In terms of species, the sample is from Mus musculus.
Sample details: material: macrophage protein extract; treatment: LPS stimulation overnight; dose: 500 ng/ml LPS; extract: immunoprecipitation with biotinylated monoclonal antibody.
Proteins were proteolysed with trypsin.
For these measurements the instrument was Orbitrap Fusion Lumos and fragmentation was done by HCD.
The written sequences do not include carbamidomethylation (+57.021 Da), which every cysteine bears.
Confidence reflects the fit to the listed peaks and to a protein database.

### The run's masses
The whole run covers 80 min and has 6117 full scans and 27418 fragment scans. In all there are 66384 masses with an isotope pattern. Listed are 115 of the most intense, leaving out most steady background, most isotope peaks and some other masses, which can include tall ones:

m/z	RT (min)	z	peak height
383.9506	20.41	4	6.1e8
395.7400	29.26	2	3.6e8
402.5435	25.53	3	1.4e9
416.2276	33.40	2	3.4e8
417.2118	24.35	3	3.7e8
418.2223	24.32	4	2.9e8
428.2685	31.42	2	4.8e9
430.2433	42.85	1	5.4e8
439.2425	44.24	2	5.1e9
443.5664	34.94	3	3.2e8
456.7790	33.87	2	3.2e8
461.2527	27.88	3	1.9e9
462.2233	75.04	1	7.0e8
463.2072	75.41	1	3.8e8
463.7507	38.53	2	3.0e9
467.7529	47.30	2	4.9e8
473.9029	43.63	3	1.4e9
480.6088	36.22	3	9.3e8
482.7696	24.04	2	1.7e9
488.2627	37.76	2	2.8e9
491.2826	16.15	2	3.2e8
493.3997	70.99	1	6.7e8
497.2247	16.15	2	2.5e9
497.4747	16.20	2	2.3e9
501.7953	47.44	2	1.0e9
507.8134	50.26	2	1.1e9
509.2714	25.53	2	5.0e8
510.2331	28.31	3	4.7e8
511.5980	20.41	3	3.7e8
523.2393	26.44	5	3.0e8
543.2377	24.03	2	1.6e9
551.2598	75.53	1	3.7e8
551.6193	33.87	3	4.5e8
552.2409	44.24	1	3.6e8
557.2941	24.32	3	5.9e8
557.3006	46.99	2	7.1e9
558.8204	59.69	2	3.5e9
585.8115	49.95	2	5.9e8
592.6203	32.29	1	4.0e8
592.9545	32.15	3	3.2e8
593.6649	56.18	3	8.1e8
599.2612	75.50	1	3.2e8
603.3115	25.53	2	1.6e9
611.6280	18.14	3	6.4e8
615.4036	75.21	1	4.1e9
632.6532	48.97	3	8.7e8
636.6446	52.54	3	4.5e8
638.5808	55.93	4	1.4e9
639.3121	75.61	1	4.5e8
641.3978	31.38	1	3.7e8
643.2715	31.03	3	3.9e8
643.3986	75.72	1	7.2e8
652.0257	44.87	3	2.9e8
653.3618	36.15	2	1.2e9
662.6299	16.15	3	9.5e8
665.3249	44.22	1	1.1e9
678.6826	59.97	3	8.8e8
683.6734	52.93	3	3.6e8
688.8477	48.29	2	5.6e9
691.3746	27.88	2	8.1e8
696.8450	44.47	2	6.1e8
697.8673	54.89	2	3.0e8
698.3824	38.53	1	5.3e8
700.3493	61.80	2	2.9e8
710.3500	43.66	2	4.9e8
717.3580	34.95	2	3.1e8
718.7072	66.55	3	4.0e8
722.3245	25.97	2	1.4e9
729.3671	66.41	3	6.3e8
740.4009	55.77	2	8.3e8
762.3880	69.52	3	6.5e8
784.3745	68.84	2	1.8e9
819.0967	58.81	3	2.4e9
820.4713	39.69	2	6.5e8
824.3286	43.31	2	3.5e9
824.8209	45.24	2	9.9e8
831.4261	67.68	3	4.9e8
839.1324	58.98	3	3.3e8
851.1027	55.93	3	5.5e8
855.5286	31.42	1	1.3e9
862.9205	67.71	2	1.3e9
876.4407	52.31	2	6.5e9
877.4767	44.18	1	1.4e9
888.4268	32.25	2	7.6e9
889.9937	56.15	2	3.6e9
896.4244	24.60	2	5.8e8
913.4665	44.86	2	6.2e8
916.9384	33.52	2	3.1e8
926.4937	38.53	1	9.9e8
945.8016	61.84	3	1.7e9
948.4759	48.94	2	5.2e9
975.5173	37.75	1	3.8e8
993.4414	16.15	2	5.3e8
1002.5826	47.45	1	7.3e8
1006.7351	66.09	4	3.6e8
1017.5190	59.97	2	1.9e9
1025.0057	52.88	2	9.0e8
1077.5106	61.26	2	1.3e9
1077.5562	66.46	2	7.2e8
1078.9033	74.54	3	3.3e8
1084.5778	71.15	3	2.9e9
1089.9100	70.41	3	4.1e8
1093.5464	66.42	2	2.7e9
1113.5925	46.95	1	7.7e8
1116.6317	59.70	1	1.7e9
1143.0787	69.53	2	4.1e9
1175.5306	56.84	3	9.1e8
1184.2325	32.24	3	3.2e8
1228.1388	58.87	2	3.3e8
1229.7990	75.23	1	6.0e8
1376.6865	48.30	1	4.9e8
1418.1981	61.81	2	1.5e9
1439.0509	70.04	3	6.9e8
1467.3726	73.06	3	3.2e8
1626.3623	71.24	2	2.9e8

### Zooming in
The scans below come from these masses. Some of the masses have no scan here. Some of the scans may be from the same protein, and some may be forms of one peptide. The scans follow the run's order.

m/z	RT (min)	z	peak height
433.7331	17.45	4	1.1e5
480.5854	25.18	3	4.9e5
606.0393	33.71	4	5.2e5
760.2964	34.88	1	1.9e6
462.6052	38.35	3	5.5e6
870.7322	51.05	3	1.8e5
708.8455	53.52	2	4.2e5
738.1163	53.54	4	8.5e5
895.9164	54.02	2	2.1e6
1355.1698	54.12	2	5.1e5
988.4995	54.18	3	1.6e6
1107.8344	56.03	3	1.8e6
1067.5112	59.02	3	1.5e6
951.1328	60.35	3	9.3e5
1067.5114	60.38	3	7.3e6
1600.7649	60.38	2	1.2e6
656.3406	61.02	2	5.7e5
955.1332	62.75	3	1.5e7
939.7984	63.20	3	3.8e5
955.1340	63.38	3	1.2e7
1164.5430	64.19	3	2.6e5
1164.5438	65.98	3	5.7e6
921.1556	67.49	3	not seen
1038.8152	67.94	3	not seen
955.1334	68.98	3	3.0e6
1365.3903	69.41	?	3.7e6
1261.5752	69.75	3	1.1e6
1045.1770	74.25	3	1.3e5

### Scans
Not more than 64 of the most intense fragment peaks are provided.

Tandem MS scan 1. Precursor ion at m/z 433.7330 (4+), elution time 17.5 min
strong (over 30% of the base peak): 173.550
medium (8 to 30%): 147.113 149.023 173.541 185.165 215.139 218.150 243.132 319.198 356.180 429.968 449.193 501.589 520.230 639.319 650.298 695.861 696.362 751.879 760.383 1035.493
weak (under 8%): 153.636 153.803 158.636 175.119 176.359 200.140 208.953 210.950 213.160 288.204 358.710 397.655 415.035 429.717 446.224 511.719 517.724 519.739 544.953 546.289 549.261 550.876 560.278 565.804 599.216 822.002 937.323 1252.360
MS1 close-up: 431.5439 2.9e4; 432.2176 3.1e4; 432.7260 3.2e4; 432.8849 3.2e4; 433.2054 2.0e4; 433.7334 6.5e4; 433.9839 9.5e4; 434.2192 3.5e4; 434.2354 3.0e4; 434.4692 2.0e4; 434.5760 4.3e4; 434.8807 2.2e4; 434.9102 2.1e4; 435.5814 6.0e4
Matches:
#1 VLELNKKQESEDTAK, 99%
Fragment matches: 147.11 (y1), 185.17 (a2), 200.14 (y2-H2O), 213.16 (b2), 218.15 (y2), 319.20 (y3), 544.95 (y14^3), 639.32 (y11^2), 650.30 (y6), 695.86 (y12^2), 696.36 (y12^2 iso1), 760.38 (y13^2), 1035.49 (y9)

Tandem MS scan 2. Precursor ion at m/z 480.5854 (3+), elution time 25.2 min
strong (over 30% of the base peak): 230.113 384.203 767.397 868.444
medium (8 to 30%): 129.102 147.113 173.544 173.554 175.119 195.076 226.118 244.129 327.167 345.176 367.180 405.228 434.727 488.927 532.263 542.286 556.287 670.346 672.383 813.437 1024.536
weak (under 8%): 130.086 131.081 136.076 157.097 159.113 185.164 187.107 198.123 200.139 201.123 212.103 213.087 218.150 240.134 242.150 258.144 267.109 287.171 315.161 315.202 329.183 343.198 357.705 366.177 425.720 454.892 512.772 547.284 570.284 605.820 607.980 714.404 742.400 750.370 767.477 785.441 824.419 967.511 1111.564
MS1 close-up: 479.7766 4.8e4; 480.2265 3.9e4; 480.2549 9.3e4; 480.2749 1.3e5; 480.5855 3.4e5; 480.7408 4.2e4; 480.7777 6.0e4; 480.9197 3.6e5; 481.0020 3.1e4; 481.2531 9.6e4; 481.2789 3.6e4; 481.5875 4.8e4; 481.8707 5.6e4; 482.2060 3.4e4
Matches:
#1 TQVSGVTPQHMVR, 99%
Fragment matches: 129.10 (internal GV-CO), 157.10 (internal GV), 159.11 (internal VS-CO), 175.12 (y1), 187.11 (internal VS), 198.12 (internal PQ-CO), 201.12 (internal VT), 212.10 (b2-H2O), 213.09 (b2-NH3), 226.12 (internal PQ), 230.11 (b2), 240.13 (internal GVT-H2O), 244.13 (internal VSG), 258.14 (internal GVT), 327.17 (internal TPQ), 329.18 (b3), 343.20 (internal VSGV), 345.18 (internal SGVT), 384.20 (y6^2), 405.23 (y3), 425.72 (y7-H2O^2), 434.73 (y7^2), 512.77 (y9^2), 542.29 (y4), 547.28 (y10-H2O^2), 556.29 (y10^2), 605.82 (y11^2), 670.35 (y5), 750.37 (y6-NH3), 767.40 (y6), 868.44 (y7), 967.51 (y8), 1024.54 (y9), 1111.56 (y10)

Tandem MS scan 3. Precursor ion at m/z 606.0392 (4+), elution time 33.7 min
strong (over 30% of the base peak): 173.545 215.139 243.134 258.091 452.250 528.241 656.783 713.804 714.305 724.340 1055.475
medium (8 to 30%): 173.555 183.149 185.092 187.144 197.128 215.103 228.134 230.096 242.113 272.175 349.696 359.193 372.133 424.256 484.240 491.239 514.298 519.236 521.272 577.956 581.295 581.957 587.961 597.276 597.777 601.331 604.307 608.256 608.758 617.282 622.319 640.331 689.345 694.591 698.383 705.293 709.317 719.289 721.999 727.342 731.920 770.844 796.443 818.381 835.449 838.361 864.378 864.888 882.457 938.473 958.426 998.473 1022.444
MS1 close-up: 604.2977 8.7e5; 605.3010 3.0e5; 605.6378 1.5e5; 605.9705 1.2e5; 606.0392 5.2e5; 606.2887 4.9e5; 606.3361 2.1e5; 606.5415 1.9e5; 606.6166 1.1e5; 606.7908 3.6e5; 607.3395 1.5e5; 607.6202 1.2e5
Matches:
#1 LEPSGPISTINPCPPCKECHK, 99%
Fragment matches: 215.14 (a2), 242.11 (internal PSG), 243.13 (b2), 372.13 (internal NPC), 452.25 (internal PSGPI), 484.24 (b5), 519.24 (y8-H2O^2), 528.24 (y8^2), 581.30 (b6), 608.26 (y9^2), 656.78 (y10^2), 705.29 (y11-NH3^2), 713.80 (y11^2), 714.31 (y11^2 iso1), 864.38 (y14^2), 882.46 (b9), 958.43 (y7), 1055.48 (y8)

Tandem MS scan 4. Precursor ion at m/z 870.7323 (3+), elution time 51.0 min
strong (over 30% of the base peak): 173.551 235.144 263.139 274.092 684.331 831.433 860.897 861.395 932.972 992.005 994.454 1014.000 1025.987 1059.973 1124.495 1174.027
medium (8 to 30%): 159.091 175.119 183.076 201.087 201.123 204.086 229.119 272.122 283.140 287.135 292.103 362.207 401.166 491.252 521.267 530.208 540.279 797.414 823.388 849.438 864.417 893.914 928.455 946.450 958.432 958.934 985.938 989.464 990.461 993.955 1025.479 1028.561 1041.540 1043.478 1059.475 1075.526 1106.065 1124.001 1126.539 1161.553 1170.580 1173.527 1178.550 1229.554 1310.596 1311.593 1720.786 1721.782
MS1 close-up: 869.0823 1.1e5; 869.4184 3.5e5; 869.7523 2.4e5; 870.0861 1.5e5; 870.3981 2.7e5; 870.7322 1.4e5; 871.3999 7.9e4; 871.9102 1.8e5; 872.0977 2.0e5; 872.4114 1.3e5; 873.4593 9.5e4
Matches:
#1 YVVEMAEGSNGNKWDMIYSGTTR picked at isotope +2, 99%
Fragment matches: 159.09 (imm W), 175.12 (y1), 235.14 (a2), 263.14 (b2), 362.21 (b3), 491.25 (b4), 521.27 (y5), 684.33 (y6), 797.41 (y7), 893.91 (y16^2), 928.46 (y8), 958.43 (y17^2), 958.93 (y17^2 iso1), 993.96 (y18^2), 994.45 (y18^2 iso1), 1025.48 (y9-H2O), 1043.48 (y9), 1059.48 (y19^2), 1059.97 (y19^2 iso1), 1124.00 (y20^2), 1124.50 (y20^2 iso1), 1173.53 (y21^2), 1174.03 (y21^2 iso1), 1229.55 (y10)

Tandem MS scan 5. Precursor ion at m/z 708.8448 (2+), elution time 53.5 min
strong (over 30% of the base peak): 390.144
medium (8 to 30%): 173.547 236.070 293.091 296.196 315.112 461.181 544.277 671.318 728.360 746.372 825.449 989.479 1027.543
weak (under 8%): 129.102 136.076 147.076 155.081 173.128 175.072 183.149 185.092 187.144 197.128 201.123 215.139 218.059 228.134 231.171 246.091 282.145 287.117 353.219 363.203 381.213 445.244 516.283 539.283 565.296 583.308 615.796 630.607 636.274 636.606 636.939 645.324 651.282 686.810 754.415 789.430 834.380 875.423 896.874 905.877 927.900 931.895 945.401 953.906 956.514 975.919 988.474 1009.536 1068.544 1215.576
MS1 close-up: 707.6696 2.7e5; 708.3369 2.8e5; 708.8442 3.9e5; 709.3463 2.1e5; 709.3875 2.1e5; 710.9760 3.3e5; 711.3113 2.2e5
Matches:
#1 TTPPSVYPLAPGCG, 90%
Fragment matches: 136.08 (imm Y), 155.08 (internal PG), 185.09 (b2-H2O), 218.06 (y2-H2O), 236.07 (y2), 282.15 (b3-H2O), 293.09 (y3), 315.11 (internal PGC), 381.21 (internal PPSV), 390.14 (y4), 445.24 (internal YPLA), 461.18 (y5), 544.28 (internal PPSVY), 565.30 (b6-H2O), 583.31 (b6), 671.32 (y7), 728.36 (b7-H2O), 746.37 (b7), 834.38 (y8), 956.51 (b9), 1009.54 (b10-H2O), 1027.54 (b10)

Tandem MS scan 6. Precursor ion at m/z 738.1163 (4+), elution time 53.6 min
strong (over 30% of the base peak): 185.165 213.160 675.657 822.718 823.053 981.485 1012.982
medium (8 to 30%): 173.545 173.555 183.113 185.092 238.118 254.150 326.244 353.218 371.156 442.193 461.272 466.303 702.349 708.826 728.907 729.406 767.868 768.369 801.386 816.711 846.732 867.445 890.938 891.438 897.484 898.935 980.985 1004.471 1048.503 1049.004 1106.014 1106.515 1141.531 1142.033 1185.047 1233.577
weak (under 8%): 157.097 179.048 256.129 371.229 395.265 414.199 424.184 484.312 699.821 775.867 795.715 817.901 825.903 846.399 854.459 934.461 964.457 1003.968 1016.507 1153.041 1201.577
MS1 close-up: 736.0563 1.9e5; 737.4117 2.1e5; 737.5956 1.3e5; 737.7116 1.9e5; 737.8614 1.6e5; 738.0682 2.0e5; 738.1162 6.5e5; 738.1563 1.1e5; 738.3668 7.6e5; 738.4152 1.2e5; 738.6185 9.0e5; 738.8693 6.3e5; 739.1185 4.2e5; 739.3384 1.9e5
Matches:
#1 VIISAPSADAPMFVM(+15.99)GVNHEKYDNSLK, 65%
#2 VIISAPSADAPM(+15.99)FVMGVNHEKYDNSLK, 35%
The doubt is over which residue is modified.
Fragment matches under the best match: 157.10 (internal GV), 185.09 (internal PS), 185.17 (a2), 213.16 (b2), 238.12 (internal SAP-H2O), 256.13 (internal SAP), 326.24 (b3), 371.16 (internal PSAD), 395.27 (b4-H2O), 442.19 (internal PSADA), 461.27 (y4), 466.30 (b5-H2O), 484.31 (b5), 675.66 (y17^3), 702.35 (y12^2), 775.87 (y13^2), 822.72 (y22^3), 823.05 (y22^3 iso1), 846.40 (y23^3), 846.73 (y23^3 iso1), 854.46 (b9), 898.94 (y15^2), 964.46 (y16^2), 980.99 (y17-CH4SO^2), 981.49 (y17-CH4SO^2 iso1), 1003.97 (y17-H2O^2), 1004.47 (y17-NH3^2), 1012.98 (y17^2), 1016.51 (y18-CH4SO^2), 1048.50 (y18^2), 1049.00 (y18^2 iso1), 1106.01 (y19^2), 1106.52 (y19^2 iso1), 1141.53 (y20^2), 1142.03 (y20^2 iso1), 1153.04 (y21-CH4SO^2), 1185.05 (y21^2), 1201.58 (y22-CH4SO^2), 1233.58 (y22^2)

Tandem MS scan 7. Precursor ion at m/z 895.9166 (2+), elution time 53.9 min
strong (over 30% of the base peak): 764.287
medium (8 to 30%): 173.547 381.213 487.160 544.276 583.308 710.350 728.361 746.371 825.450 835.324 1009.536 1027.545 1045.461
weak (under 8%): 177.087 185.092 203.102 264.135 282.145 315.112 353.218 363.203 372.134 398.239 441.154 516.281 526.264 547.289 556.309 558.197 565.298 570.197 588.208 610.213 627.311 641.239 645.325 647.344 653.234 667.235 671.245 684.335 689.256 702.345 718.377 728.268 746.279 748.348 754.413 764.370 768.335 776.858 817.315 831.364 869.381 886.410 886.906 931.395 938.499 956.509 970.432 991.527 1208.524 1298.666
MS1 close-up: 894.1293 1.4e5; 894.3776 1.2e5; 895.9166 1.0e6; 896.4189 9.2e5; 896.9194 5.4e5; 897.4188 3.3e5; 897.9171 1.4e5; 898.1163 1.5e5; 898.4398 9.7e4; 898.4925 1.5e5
Compared with scan 5, this peptide measures about 374.14 Da heavier. The peaks in common include that scan's b6, b7, b9 and b10. Shifted by that mass: scan 5's y2 to 610.21 (y6 here), y3 to 667.24 (y7 here), y4 to 764.29 (y8 here), y5 to 835.32 (y9 here), y7 to 1045.46 (y11 here).
Matches:
#1 TTPPSVYPLAPGCGDTTG, 90%
Fragment matches: 177.09 (y2), 185.09 (b2-H2O), 203.10 (b2), 282.15 (b3-H2O), 315.11 (internal PGC), 372.13 (internal PGCG), 381.21 (internal PPSV), 487.16 (internal PGCGD), 544.28 (internal PPSVY), 565.30 (b6-H2O), 583.31 (b6), 588.21 (internal PGCGDT), 610.21 (y6), 667.24 (y7), 718.38 (a7), 728.36 (b7-H2O), 746.28 (y8-H2O), 746.37 (b7), 764.29 (y8), 817.32 (y9-H2O), 835.32 (y9), 886.91 (p-H2O^2), 938.50 (b9-H2O), 956.51 (b9), 1009.54 (b10-H2O), 1027.55 (b10), 1045.46 (y11), 1208.52 (y12)

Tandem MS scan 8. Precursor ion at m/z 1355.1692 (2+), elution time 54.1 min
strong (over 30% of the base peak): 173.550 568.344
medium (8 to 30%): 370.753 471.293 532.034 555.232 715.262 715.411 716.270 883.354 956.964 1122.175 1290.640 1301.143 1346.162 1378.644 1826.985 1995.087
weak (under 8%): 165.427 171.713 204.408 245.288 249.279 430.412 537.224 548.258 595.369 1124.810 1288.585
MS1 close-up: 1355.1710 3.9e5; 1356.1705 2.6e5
Matches:
#1 ECHKCPAPNLEGGPSVFIFPPNIK picked at isotope +1, 90%
Fragment matches: 471.29 (y4), 537.22 (b4-H2O), 555.23 (b4), 568.34 (y5), 715.26 (b5), 715.41 (y6), 716.27 (b5 iso1), 883.35 (b7), 1346.16 (p-NH3^2)

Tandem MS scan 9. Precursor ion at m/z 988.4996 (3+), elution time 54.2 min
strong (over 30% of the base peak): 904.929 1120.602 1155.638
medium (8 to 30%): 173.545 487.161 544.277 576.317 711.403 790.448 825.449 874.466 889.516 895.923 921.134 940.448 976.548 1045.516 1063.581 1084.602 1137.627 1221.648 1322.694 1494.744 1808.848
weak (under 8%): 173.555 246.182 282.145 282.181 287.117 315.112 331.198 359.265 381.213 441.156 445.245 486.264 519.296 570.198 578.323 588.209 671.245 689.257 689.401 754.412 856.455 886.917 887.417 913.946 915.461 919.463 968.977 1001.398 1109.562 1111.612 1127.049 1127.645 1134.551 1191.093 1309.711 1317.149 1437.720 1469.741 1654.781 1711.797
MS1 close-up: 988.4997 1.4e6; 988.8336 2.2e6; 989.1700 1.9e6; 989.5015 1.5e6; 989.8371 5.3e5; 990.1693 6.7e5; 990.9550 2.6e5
Matches:
#1 KTTPPSVYPLAPGCGDTTGSSVTLGCLVK, 99%
Fragment matches: 246.18 (y2), 282.15 (internal PPS), 282.18 (internal PLA), 315.11 (internal PGC), 331.20 (b3), 359.27 (y3), 381.21 (internal PPSV), 445.25 (internal YPLA), 486.26 (b9^2), 487.16 (internal PGCGD), 519.30 (y4), 544.28 (internal PPSVY), 576.32 (y5), 578.32 (b11^2), 588.21 (internal PGCGDT), 689.40 (y6), 711.40 (b7), 790.45 (y7), 856.46 (b8-H2O), 874.47 (b8), 889.52 (y8), 895.92 (y18-H2O^2), 904.93 (y18^2), 940.45 (y19^2), 976.55 (y9), 1045.52 (y21^2), 1063.58 (y10), 1084.60 (b10), 1120.60 (y11), 1127.05 (y22^2), 1127.65 (a11), 1137.63 (b11-H2O), 1155.64 (b11), 1221.65 (y12), 1309.71 (b13), 1317.15 (y26^2), 1322.69 (y13), 1437.72 (y14), 1469.74 (b14), 1494.74 (y15), 1654.78 (y16), 1711.80 (y17), 1808.85 (y18)

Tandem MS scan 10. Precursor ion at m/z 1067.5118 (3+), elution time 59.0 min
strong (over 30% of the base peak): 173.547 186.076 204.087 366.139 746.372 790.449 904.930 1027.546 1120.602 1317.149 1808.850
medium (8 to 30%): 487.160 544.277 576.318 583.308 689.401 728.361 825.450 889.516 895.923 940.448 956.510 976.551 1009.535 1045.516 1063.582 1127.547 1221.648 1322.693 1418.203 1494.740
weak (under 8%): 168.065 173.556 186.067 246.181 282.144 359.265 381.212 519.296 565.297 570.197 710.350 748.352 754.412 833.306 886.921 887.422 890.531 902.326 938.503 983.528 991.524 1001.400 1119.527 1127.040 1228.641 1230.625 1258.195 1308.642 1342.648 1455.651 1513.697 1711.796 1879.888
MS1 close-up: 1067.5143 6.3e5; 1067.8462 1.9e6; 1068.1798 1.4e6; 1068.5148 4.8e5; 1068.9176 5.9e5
Matches:
#1 TTPPSVYPLAPGCGDTTGSSVTLGCLVK with O-linked sugar of composition HexNAc1Hex1 (+365.132 Da) (unlocalised), 90%
Fragment matches: 168.07 (HexNAc-2H2O oxonium), 186.08 (HexNAc-H2O oxonium), 204.09 (HexNAc oxonium), 246.18 (y2), 282.14 (b3-H2O), 359.27 (y3), 366.14 (HexHexNAc oxonium), 381.21 (internal PPSV), 487.16 (internal PGCGD), 519.30 (y4), 544.28 (internal PPSVY), 565.30 (b6-H2O), 576.32 (y5), 583.31 (b6), 689.40 (y6), 728.36 (b7-H2O), 746.37 (b7), 790.45 (y7), 889.52 (y8), 895.92 (y18-H2O^2), 904.93 (y18^2), 938.50 (b9-H2O), 940.45 (y19^2), 956.51 (b9), 976.55 (y9), 1009.54 (b10-H2O), 1027.55 (b10), 1045.52 (y21^2), 1063.58 (y10), 1120.60 (y11), 1127.04 (y22^2), 1127.55 (y22^2 iso1), 1221.65 (y12), 1308.64 (y26-NH3^2), 1317.15 (y26^2), 1322.69 (y13), 1418.20 (Y0^2), 1494.74 (y15), 1513.70 (b15), 1711.80 (y17), 1808.85 (y18), 1879.89 (y19)

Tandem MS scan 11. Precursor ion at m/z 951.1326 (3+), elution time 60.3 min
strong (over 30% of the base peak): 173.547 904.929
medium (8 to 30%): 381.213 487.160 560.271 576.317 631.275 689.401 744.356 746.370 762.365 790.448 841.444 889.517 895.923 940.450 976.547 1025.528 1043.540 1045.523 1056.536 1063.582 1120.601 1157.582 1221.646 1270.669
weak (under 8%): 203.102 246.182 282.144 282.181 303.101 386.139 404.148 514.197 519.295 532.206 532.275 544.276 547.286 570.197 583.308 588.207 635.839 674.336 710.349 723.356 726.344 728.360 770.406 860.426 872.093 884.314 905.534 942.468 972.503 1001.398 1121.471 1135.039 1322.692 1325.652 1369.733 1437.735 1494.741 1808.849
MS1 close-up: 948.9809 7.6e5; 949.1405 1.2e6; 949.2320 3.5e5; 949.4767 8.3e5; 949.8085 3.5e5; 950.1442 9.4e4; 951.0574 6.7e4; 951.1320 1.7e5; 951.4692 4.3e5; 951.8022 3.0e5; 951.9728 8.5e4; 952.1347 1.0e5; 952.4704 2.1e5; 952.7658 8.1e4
Compared with scan 9, the neutral mass is about 112.10 Da lighter. Recurring here: scan 9's y11, y12, y13, y14, y15, y18, y18^2 and y19^2. Moved by the same mass: that scan's b10 to 972.50 (b9 here), b11 to 1043.54 (b10 here).
Matches:
#1 TTPPSVYP(+15.99)LAPGCGDTTGSSVTLGCLVK, 65%
#2 something else, 35%
Fragment matches: 203.10 (b2), 246.18 (y2), 282.14 (b3-H2O), 282.18 (internal LAP), 381.21 (internal PPSV), 487.16 (internal PGCGD), 519.30 (y4), 544.28 (internal PPSVY), 560.27 (internal PSVYP(+15.99)), 576.32 (y5), 583.31 (b6), 588.21 (internal PGCGDT), 689.40 (y6), 728.36 (b7-H2O), 746.37 (b7), 790.45 (y7), 889.52 (y8), 895.92 (y18-H2O^2), 904.93 (y18^2), 940.45 (y19^2), 972.50 (b9), 976.55 (y9), 1025.53 (b10-H2O), 1043.54 (b10), 1063.58 (y10), 1120.60 (y11), 1135.04 (y22^2), 1221.65 (y12), 1322.69 (y13), 1437.74 (y14), 1494.74 (y15), 1808.85 (y18)

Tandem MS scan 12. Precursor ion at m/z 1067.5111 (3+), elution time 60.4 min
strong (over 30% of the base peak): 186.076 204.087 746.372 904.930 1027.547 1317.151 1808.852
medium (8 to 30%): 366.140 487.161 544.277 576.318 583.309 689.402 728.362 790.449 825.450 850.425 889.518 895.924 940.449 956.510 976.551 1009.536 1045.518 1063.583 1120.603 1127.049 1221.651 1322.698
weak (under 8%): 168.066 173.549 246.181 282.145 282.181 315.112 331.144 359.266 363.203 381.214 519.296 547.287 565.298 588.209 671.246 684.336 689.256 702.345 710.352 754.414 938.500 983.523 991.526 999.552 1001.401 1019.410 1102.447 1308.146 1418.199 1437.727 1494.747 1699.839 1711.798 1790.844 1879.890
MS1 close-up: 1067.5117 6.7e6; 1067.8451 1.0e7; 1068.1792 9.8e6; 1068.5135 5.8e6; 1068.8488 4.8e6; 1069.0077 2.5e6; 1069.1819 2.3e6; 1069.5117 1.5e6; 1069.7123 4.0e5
Matches:
#1 TTPPSVYPLAPGCGDTTGSSVTLGCLVK + O-linked sugar of composition HexNAc1Hex1 (+365.132 Da) (site open), 90%
Fragment matches: 168.07 (HexNAc-2H2O oxonium), 186.08 (HexNAc-H2O oxonium), 204.09 (HexNAc oxonium), 246.18 (y2), 282.15 (b3-H2O), 282.18 (internal PLA), 315.11 (internal PGC), 331.14 (internal LGC), 359.27 (y3), 366.14 (HexHexNAc oxonium), 381.21 (internal PPSV), 487.16 (internal PGCGD), 519.30 (y4), 544.28 (internal PPSVY), 565.30 (b6-H2O), 576.32 (y5), 583.31 (b6), 588.21 (internal PGCGDT), 689.40 (y6), 728.36 (b7-H2O), 746.37 (b7), 790.45 (y7), 889.52 (y8), 895.92 (y18-H2O^2), 904.93 (y18^2), 938.50 (b9-H2O), 940.45 (y19^2), 956.51 (b9), 976.55 (y9), 999.55 (a10), 1009.54 (b10-H2O), 1027.55 (b10), 1045.52 (y21^2), 1063.58 (y10), 1120.60 (y11), 1127.05 (y22^2), 1221.65 (y12), 1308.15 (y26-H2O^2), 1317.15 (y26^2), 1322.70 (y13), 1418.20 (Y0^2), 1437.73 (y14), 1494.75 (y15), 1711.80 (y17), 1790.84 (y18-H2O), 1808.85 (y18), 1879.89 (y19)

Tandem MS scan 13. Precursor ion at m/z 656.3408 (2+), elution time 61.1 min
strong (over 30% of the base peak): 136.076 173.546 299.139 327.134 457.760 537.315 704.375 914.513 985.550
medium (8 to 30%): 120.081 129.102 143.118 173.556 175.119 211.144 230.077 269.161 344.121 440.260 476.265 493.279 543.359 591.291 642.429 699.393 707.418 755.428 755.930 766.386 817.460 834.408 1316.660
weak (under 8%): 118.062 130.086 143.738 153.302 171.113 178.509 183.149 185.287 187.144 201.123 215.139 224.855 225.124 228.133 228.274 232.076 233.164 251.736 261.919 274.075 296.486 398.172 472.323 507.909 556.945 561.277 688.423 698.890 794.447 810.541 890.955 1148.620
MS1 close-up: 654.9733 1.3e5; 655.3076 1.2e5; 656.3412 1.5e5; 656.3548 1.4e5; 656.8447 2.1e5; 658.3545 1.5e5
Matches:
#1 YYAPLLDAMVR, 99%
Fragment matches: 136.08 (imm Y), 175.12 (y1), 183.15 (internal PL-CO), 211.14 (internal PL), 299.14 (a2), 327.13 (b2), 398.17 (b3), 457.76 (y8^2), 476.27 (y4), 493.28 (y9^2), 591.29 (y5), 704.38 (y6), 817.46 (y7), 914.51 (y8), 985.55 (y9), 1148.62 (y10)

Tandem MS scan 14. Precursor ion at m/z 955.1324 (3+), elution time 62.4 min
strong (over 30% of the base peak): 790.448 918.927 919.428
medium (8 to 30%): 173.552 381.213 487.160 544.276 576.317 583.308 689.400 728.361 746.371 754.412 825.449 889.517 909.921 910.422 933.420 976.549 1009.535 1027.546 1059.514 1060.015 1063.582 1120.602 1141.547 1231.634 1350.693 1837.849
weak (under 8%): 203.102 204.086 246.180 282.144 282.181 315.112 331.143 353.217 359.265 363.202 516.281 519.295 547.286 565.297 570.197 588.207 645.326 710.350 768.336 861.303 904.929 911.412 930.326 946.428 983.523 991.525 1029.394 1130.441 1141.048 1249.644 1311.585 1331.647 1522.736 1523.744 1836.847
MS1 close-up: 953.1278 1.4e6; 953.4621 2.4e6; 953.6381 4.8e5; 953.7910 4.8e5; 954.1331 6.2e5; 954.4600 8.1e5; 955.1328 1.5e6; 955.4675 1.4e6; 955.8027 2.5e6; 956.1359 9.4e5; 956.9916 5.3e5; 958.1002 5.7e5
Relative to scan 9, this peptide measures about 100.10 Da lighter. Shared peaks include scan 9's y4, y5, y6, y7, y8, y9, y10 and y11.
Matches:
#1 TTPPSVYPLAPGCGDTT(+27.99)GSSVTLGCLVK, 90%
Fragment matches: 203.10 (b2), 246.18 (y2), 282.14 (b3-H2O), 282.18 (internal PLA), 315.11 (internal PGC), 331.14 (internal LGC), 359.27 (y3), 381.21 (internal PPSV), 487.16 (internal PGCGD), 519.30 (y4), 544.28 (internal PPSVY), 565.30 (b6-H2O), 576.32 (y5), 583.31 (b6), 588.21 (internal PGCGDT), 689.40 (y6), 728.36 (b7-H2O), 746.37 (b7), 790.45 (y7), 889.52 (y8), 909.92 (y18-H2O^2), 910.42 (y18-H2O^2 iso1), 918.93 (y18^2), 919.43 (y18^2 iso1), 976.55 (y9), 1009.54 (b10-H2O), 1027.55 (b10), 1059.51 (y21^2), 1060.02 (y21^2 iso1), 1063.58 (y10), 1120.60 (y11), 1141.05 (y22^2), 1231.63 (y12-H2O), 1249.64 (y12), 1350.69 (y13), 1522.74 (y15), 1523.74 (y15 iso1), 1836.85 (y18), 1837.85 (y18 iso1)

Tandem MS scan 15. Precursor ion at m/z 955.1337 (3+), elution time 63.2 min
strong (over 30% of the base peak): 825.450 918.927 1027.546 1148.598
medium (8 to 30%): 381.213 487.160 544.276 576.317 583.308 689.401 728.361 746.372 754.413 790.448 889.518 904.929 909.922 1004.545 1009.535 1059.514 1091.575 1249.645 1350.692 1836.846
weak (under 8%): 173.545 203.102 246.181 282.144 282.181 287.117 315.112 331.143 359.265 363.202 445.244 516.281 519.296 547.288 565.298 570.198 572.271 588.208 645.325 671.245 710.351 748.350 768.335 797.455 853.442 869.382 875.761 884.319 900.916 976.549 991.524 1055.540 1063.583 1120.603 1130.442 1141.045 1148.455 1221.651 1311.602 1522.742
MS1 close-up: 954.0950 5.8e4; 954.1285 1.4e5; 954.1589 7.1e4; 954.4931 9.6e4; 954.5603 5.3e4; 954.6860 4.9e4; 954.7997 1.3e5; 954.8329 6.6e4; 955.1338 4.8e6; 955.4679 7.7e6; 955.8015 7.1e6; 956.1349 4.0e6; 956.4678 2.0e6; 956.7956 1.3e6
Matches:
#1 TTPPSVYPLAPGCGDTTGS(+27.99)SVTLGCLVK, 40%
#2 TTPPSVYPLAPGCGDTTGSS(+27.99)VTLGCLVK, 40%
#3 TTPPSVYPLAPGCGDTT(+27.99)GSSVTLGCLVK, 5%
#4 something else, 15%
The doubt is over which residue is modified.
Fragment matches under the best match: 203.10 (b2), 246.18 (y2), 282.14 (b3-H2O), 282.18 (internal PLA), 315.11 (internal PGC), 331.14 (internal LGC), 359.27 (y3), 381.21 (internal PPSV), 445.24 (internal YPLA), 487.16 (internal PGCGD), 519.30 (y4), 544.28 (internal PPSVY), 565.30 (b6-H2O), 576.32 (y5), 583.31 (b6), 588.21 (internal PGCGDT), 689.40 (y6), 728.36 (b7-H2O), 746.37 (b7), 790.45 (y7), 889.52 (y8), 909.92 (y18-H2O^2), 918.93 (y18^2), 976.55 (y9), 1009.54 (b10-H2O), 1027.55 (b10), 1059.51 (y21^2), 1091.58 (y10), 1141.05 (y22^2), 1148.60 (y11), 1249.65 (y12), 1350.69 (y13), 1522.74 (y15), 1836.85 (y18)

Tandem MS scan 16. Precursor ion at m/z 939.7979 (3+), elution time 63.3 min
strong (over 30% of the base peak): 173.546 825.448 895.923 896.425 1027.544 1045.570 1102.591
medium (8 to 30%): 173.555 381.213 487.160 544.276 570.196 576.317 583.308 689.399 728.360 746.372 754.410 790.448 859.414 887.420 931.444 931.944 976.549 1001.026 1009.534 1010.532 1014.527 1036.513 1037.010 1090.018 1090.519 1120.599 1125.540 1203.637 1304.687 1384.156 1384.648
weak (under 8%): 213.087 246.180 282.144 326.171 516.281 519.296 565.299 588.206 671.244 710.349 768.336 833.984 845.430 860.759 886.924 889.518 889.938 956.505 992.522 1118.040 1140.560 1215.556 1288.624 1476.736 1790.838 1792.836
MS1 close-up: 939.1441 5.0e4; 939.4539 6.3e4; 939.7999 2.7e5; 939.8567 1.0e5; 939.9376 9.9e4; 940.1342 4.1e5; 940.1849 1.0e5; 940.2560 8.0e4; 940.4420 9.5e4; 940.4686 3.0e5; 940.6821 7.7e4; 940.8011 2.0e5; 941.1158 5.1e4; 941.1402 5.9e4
Against scan 14, this peptide measures about 46.00 Da lighter. Shared peaks include scan 14's b10, y2, y4, y5, y6, y7, y8 and y9. Moved by the same mass, divided by the ion's charge: that scan's y12 to 1203.64, y13 to 1304.69, y15 to 1476.74, y18 to 1790.84, y18^2 to 895.92.
Matches:
#1 TTPPSVYPLAPGCGDTTGS(-18.01)SVTLGCLVK, 90%
Fragment matches: 246.18 (y2), 282.14 (b3-H2O), 381.21 (internal PPSV), 487.16 (internal PGCGD), 519.30 (y4), 544.28 (internal PPSVY), 565.30 (b6-H2O), 576.32 (y5), 583.31 (b6), 588.21 (internal PGCGDT), 689.40 (y6), 728.36 (b7-H2O), 746.37 (b7), 790.45 (y7), 886.92 (y18-H2O^2), 889.52 (y8), 895.92 (y18^2), 896.43 (y18^2 iso1), 931.44 (y19^2), 931.94 (y19^2 iso1), 956.51 (b9), 976.55 (y9), 1009.53 (b10-H2O), 1010.53 (b10-H2O iso1), 1027.54 (b10), 1036.51 (y21^2), 1045.57 (y10), 1102.59 (y11), 1118.04 (y22^2), 1203.64 (y12), 1304.69 (y13), 1476.74 (y15), 1790.84 (y18)

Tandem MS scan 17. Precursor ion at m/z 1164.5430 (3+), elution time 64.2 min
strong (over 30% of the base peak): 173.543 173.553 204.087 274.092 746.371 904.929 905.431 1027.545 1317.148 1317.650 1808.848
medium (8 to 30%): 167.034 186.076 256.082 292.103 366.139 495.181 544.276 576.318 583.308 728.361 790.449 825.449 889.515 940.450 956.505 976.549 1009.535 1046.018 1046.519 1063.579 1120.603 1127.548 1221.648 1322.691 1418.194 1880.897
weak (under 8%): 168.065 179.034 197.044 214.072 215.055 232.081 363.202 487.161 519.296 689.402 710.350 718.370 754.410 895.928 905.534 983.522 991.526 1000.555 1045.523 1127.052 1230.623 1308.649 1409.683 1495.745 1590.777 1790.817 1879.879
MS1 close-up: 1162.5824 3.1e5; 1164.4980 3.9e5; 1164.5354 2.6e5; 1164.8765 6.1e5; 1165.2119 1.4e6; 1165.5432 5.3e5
Matches:
#1 TTPPSVYPLAPGCGDTTGSSVTLGCLVK and O-linked sugar of composition HexNAc1Hex1NeuAc1 (+656.228 Da), position not fixed by the fragments, 90%
Fragment matches: 168.07 (HexNAc-2H2O oxonium), 186.08 (HexNAc-H2O oxonium), 204.09 (HexNAc oxonium), 274.09 (NeuAc-H2O oxonium), 292.10 (NeuAc oxonium), 366.14 (HexHexNAc oxonium), 487.16 (internal PGCGD), 519.30 (y4), 544.28 (internal PPSVY), 576.32 (y5), 583.31 (b6), 689.40 (y6), 728.36 (b7-H2O), 746.37 (b7), 790.45 (y7), 889.52 (y8), 895.93 (y18-H2O^2), 904.93 (y18^2), 905.43 (y18^2 iso1), 940.45 (y19^2), 956.51 (b9), 976.55 (y9), 1009.54 (b10-H2O), 1027.55 (b10), 1045.52 (y21^2), 1046.02 (y21^2 iso1), 1046.52 (y21^2 iso2), 1063.58 (y10), 1120.60 (y11), 1127.05 (y22^2), 1127.55 (y22^2 iso1), 1221.65 (y12), 1308.65 (y26-NH3^2), 1317.15 (y26^2), 1317.65 (y26^2 iso1), 1322.69 (y13), 1418.19 (Y0^2), 1808.85 (y18), 1879.88 (y19)

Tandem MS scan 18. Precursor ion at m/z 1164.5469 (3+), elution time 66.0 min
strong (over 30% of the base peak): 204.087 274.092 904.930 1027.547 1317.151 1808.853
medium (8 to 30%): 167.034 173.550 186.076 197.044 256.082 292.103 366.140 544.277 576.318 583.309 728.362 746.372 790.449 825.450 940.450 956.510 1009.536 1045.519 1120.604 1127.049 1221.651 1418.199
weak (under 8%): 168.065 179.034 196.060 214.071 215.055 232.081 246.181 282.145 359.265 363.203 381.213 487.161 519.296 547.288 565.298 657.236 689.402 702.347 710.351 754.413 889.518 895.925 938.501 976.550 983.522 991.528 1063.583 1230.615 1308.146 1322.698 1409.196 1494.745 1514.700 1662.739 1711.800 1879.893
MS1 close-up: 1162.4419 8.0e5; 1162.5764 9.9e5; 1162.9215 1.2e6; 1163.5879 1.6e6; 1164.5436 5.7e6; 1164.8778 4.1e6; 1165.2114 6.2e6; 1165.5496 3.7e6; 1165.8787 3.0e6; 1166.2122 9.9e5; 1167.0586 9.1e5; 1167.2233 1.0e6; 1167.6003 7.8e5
Matches:
#1 TTPPSVYPLAPGCGDTTGSSVTLGCLVK, carrying O-linked sugar of composition HexNAc1Hex1NeuAc1 (+656.228 Da) at an undetermined site, 90%
Fragment matches: 168.07 (HexNAc-2H2O oxonium), 186.08 (HexNAc-H2O oxonium), 204.09 (HexNAc oxonium), 246.18 (y2), 274.09 (NeuAc-H2O oxonium), 282.15 (b3-H2O), 292.10 (NeuAc oxonium), 359.27 (y3), 366.14 (HexHexNAc oxonium), 381.21 (internal PPSV), 487.16 (internal PGCGD), 519.30 (y4), 544.28 (internal PPSVY), 565.30 (b6-H2O), 576.32 (y5), 583.31 (b6), 657.24 (HexHexNAcNeuAc oxonium), 689.40 (y6), 728.36 (b7-H2O), 746.37 (b7), 790.45 (y7), 889.52 (y8), 895.93 (y18-H2O^2), 904.93 (y18^2), 938.50 (b9-H2O), 940.45 (y19^2), 956.51 (b9), 976.55 (y9), 1009.54 (b10-H2O), 1027.55 (b10), 1045.52 (y21^2), 1063.58 (y10), 1120.60 (y11), 1127.05 (y22^2), 1221.65 (y12), 1308.15 (y26-H2O^2), 1317.15 (y26^2), 1322.70 (y13), 1418.20 (Y0^2), 1494.75 (y15), 1711.80 (y17), 1808.85 (y18), 1879.89 (y19)

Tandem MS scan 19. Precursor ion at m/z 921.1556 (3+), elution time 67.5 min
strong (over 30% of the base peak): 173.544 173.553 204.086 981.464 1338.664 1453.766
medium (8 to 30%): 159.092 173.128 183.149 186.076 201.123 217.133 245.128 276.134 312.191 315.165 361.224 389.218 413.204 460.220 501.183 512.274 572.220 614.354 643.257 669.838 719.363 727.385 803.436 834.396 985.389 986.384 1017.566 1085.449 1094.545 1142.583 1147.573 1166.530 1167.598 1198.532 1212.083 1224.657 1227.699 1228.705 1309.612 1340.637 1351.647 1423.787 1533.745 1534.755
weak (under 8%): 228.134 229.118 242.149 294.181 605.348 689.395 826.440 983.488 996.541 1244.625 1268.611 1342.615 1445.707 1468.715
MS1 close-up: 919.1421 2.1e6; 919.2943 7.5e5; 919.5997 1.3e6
Matches:
#1 SINLGLNNLNKLEPFIFDDQTSLR, 90%
Fragment matches: 173.13 (a2), 201.12 (b2), 315.17 (b3), 669.84 (y11^2), 719.36 (y6), 826.44 (b8), 834.40 (y7), 981.46 (y8), 1094.55 (y9), 1167.60 (y20^2), 1338.66 (y11), 1423.79 (b13)

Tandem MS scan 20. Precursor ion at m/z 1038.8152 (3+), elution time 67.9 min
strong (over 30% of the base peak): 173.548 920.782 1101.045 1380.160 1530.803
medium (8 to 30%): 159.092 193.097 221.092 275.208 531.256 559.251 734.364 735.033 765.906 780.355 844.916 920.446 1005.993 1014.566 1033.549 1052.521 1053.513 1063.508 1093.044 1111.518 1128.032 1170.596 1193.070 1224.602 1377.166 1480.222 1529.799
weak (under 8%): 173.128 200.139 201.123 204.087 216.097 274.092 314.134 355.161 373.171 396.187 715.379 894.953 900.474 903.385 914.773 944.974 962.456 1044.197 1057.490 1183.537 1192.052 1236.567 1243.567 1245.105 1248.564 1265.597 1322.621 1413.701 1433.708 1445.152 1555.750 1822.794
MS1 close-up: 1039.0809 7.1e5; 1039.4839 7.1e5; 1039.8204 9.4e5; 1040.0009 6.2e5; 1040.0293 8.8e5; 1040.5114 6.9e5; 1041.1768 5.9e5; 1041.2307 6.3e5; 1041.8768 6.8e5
Matches:
#1 NLQDNFQEDPVQMSMIIYNCLKEER, 90%
Fragment matches: 200.14 (a2), 1005.99 (y16^2), 1063.51 (y17^2), 1111.52 (y8), 1128.03 (y18^2), 1183.54 (y19-NH3^2), 1192.05 (y19^2), 1224.60 (y9), 1265.60 (y20^2), 1322.62 (y21^2), 1555.75 (y12)

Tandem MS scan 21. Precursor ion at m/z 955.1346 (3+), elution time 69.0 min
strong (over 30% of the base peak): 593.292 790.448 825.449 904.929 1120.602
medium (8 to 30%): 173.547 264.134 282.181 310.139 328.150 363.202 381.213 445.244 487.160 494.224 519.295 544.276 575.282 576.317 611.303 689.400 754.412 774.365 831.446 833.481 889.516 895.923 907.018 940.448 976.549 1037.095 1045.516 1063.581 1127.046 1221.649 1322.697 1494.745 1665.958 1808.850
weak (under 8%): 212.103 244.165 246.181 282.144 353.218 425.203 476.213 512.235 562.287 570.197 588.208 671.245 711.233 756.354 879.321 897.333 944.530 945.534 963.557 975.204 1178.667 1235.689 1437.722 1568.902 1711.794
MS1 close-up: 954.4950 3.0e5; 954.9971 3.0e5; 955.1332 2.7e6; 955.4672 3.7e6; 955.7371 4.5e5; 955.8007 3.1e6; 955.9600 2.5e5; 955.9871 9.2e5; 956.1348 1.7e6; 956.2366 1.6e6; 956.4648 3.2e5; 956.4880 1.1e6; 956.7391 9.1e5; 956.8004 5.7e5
Same precursor as scan 14, but 7 min later. A modification may sit on another residue here, which would move the fragments between the two sites. Recurring here: scan 14's y4, y5, y6, y7, y8, y9, y10 and y11.
Matches:
#1 (+27.99)-TTPPSVYPLAPGCGDTTGSSVTLGCLVK, 60%
#2 T(+27.99)TPPSVYPLAPGCGDTTGSSVTLGCLVK, 15%
#3 TT(+27.99)PPSVYPLAPGCGDTTGSSVTLGCLVK, 15%
The doubt is over which residue is modified.
Fragment matches under the best match: 246.18 (y2), 264.13 (internal PPS-H2O), 282.14 (internal PPS), 282.18 (internal PLA), 310.14 (b3-H2O), 328.15 (b3), 381.21 (internal PPSV), 425.20 (b4), 445.24 (internal YPLA), 487.16 (internal PGCGD), 494.22 (b5-H2O), 512.24 (b5), 519.30 (y4), 544.28 (internal PPSVY), 576.32 (y5), 588.21 (internal PGCGDT), 593.29 (b6-H2O), 611.30 (b6), 689.40 (y6), 756.35 (b7-H2O), 774.37 (b7), 790.45 (y7), 889.52 (y8), 895.92 (y18-H2O^2), 904.93 (y18^2), 940.45 (y19^2), 976.55 (y9), 1045.52 (y21^2), 1063.58 (y10), 1120.60 (y11), 1127.05 (y22^2), 1221.65 (y12), 1322.70 (y13), 1437.72 (y14), 1494.75 (y15), 1711.79 (y17), 1808.85 (y18)

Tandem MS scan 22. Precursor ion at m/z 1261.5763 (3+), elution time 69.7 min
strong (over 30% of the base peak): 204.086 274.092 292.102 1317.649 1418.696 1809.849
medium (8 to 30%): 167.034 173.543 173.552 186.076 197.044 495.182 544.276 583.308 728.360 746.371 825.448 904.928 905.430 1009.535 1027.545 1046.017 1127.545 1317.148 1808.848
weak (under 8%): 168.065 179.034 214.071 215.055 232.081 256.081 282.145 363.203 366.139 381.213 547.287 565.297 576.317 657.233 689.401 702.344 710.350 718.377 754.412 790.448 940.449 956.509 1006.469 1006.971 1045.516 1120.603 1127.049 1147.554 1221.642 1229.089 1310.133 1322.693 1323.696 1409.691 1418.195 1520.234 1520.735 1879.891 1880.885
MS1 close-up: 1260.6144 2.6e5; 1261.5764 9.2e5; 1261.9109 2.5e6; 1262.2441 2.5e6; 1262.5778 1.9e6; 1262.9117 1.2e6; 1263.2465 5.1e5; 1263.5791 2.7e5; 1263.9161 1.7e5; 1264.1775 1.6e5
Matches:
#1 TTPPSVYPLAPGCGDTTGSSVTLGCLVK + O-linked sugar of composition HexNAc1Hex1NeuAc2 (+947.323 Da) (site open), 90%
Fragment matches: 168.07 (HexNAc-2H2O oxonium), 186.08 (HexNAc-H2O oxonium), 204.09 (HexNAc oxonium), 274.09 (NeuAc-H2O oxonium), 282.15 (b3-H2O), 292.10 (NeuAc oxonium), 366.14 (HexHexNAc oxonium), 381.21 (internal PPSV), 544.28 (internal PPSVY), 565.30 (b6-H2O), 576.32 (y5), 583.31 (b6), 657.23 (HexHexNAcNeuAc oxonium), 689.40 (y6), 718.38 (a7), 728.36 (b7-H2O), 746.37 (b7), 790.45 (y7), 904.93 (y18^2), 905.43 (y18^2 iso1), 940.45 (y19^2), 956.51 (b9), 1009.54 (b10-H2O), 1027.55 (b10), 1045.52 (y21^2), 1046.02 (y21^2 iso1), 1120.60 (y11), 1127.05 (y22^2), 1221.64 (y12), 1317.15 (y26^2), 1322.69 (y13), 1323.70 (y13 iso1), 1418.20 (Y0^2), 1808.85 (y18), 1809.85 (y18 iso1), 1879.89 (y19), 1880.89 (y19 iso1)

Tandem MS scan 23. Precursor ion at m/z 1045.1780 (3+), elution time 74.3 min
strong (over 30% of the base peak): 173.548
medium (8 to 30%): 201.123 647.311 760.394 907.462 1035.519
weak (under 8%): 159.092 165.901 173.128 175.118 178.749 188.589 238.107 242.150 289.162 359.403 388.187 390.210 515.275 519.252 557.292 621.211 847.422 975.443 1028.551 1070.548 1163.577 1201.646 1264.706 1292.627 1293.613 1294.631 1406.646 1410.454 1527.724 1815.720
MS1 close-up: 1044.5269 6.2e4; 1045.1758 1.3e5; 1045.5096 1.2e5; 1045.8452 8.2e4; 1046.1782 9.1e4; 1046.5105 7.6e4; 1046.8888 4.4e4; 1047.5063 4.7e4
Matches:
#1 SLLSMLSDLQIYQDSFEQQFLQETNR, 99%
Fragment matches: 173.13 (a2), 175.12 (y1), 201.12 (b2), 289.16 (y2), 390.21 (y3), 519.25 (y4), 647.31 (y5), 760.39 (y6), 847.42 (b8), 907.46 (y7), 1035.52 (y8), 1070.55 (b10-H2O), 1163.58 (y9), 1201.65 (b11), 1292.63 (y10)

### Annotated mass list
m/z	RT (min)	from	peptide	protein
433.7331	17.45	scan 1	VLELNKKQESEDTAK	Ptpn6
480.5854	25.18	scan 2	TQVSGVTPQHMVR	Isg20
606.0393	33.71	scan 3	LEPSGPISTINPCPPCKECHK	Ighg2b
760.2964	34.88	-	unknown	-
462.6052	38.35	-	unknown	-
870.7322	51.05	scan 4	YVVEMAEGSNGNKWDMIYSGTTR picked at isotope +2	Fndc3a
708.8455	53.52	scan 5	TTPPSVYPLAPGCG	Ighg2b
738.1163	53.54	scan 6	VIISAPSADAPMFVM(+15.99)GVNHEKYDNSLK (site uncertain)	Gapdh
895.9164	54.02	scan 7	TTPPSVYPLAPGCGDTTG	Ighg2b
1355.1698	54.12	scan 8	ECHKCPAPNLEGGPSVFIFPPNIK picked at isotope +1	Ighg2b
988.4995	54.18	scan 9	KTTPPSVYPLAPGCGDTTGSSVTLGCLVK	Ighg2b
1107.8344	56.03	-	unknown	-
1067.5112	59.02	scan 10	TTPPSVYPLAPGCGDTTGSSVTLGCLVK with O-linked sugar of composition HexNAc1Hex1 (+365.132 Da) (unlocalised)	Ighg2b
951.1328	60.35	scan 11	TTPPSVYP(+15.99)LAPGCGDTTGSSVTLGCLVK (uncertain)	Ighg2b, if the peptide is right
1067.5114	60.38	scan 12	TTPPSVYPLAPGCGDTTGSSVTLGCLVK + O-linked sugar of composition HexNAc1Hex1 (+365.132 Da) (site open)	Ighg2b
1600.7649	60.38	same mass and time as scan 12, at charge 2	TTPPSVYPLAPGCGDTTGSSVTLGCLVK with O-linked sugar of composition HexNAc1Hex1 (+365.132 Da) (unlocalised)	Ighg2b
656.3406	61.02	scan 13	YYAPLLDAMVR	Snx20
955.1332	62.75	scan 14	TTPPSVYPLAPGCGDTT(+27.99)GSSVTLGCLVK	Ighg2b
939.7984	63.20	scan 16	TTPPSVYPLAPGCGDTTGS(-18.01)SVTLGCLVK	Ighg2b
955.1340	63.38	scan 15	TTPPSVYPLAPGCGDTTGS(+27.99)SVTLGCLVK (site uncertain)	Ighg2b
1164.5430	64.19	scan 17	TTPPSVYPLAPGCGDTTGSSVTLGCLVK plus O-linked sugar of composition HexNAc1Hex1NeuAc1 (+656.228 Da), site not determined	Ighg2b
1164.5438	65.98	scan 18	TTPPSVYPLAPGCGDTTGSSVTLGCLVK + O-linked sugar of composition HexNAc1Hex1NeuAc1 (+656.228 Da) (site open)	Ighg2b
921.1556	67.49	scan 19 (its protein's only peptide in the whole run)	SINLGLNNLNKLEPFIFDDQTSLR	Tlr3 (rests on one peptide)
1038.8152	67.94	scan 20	NLQDNFQEDPVQMSMIIYNCLKEER	Stat1
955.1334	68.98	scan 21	(+27.99)-TTPPSVYPLAPGCGDTTGSSVTLGCLVK (site uncertain)	Ighg2b
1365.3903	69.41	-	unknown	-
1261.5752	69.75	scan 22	TTPPSVYPLAPGCGDTTGSSVTLGCLVK + O-linked sugar of composition HexNAc1Hex1NeuAc2 (+947.323 Da) (site open)	Ighg2b
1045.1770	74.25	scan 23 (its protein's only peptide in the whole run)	SLLSMLSDLQIYQDSFEQQFLQETNR	Cul4b (rests on one peptide)

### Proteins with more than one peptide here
- Scans 3, 5, 7, 8, 9, 10, 12, 14, 15, 16, 17, 18, 21 and 22: 6 peptides of Immunoglobulin heavy constant gamma 2B (Ighg2b, P01867). These scans cover residues 1-29 and 96-136 of its 404 residues. Scan 11 may belong here too.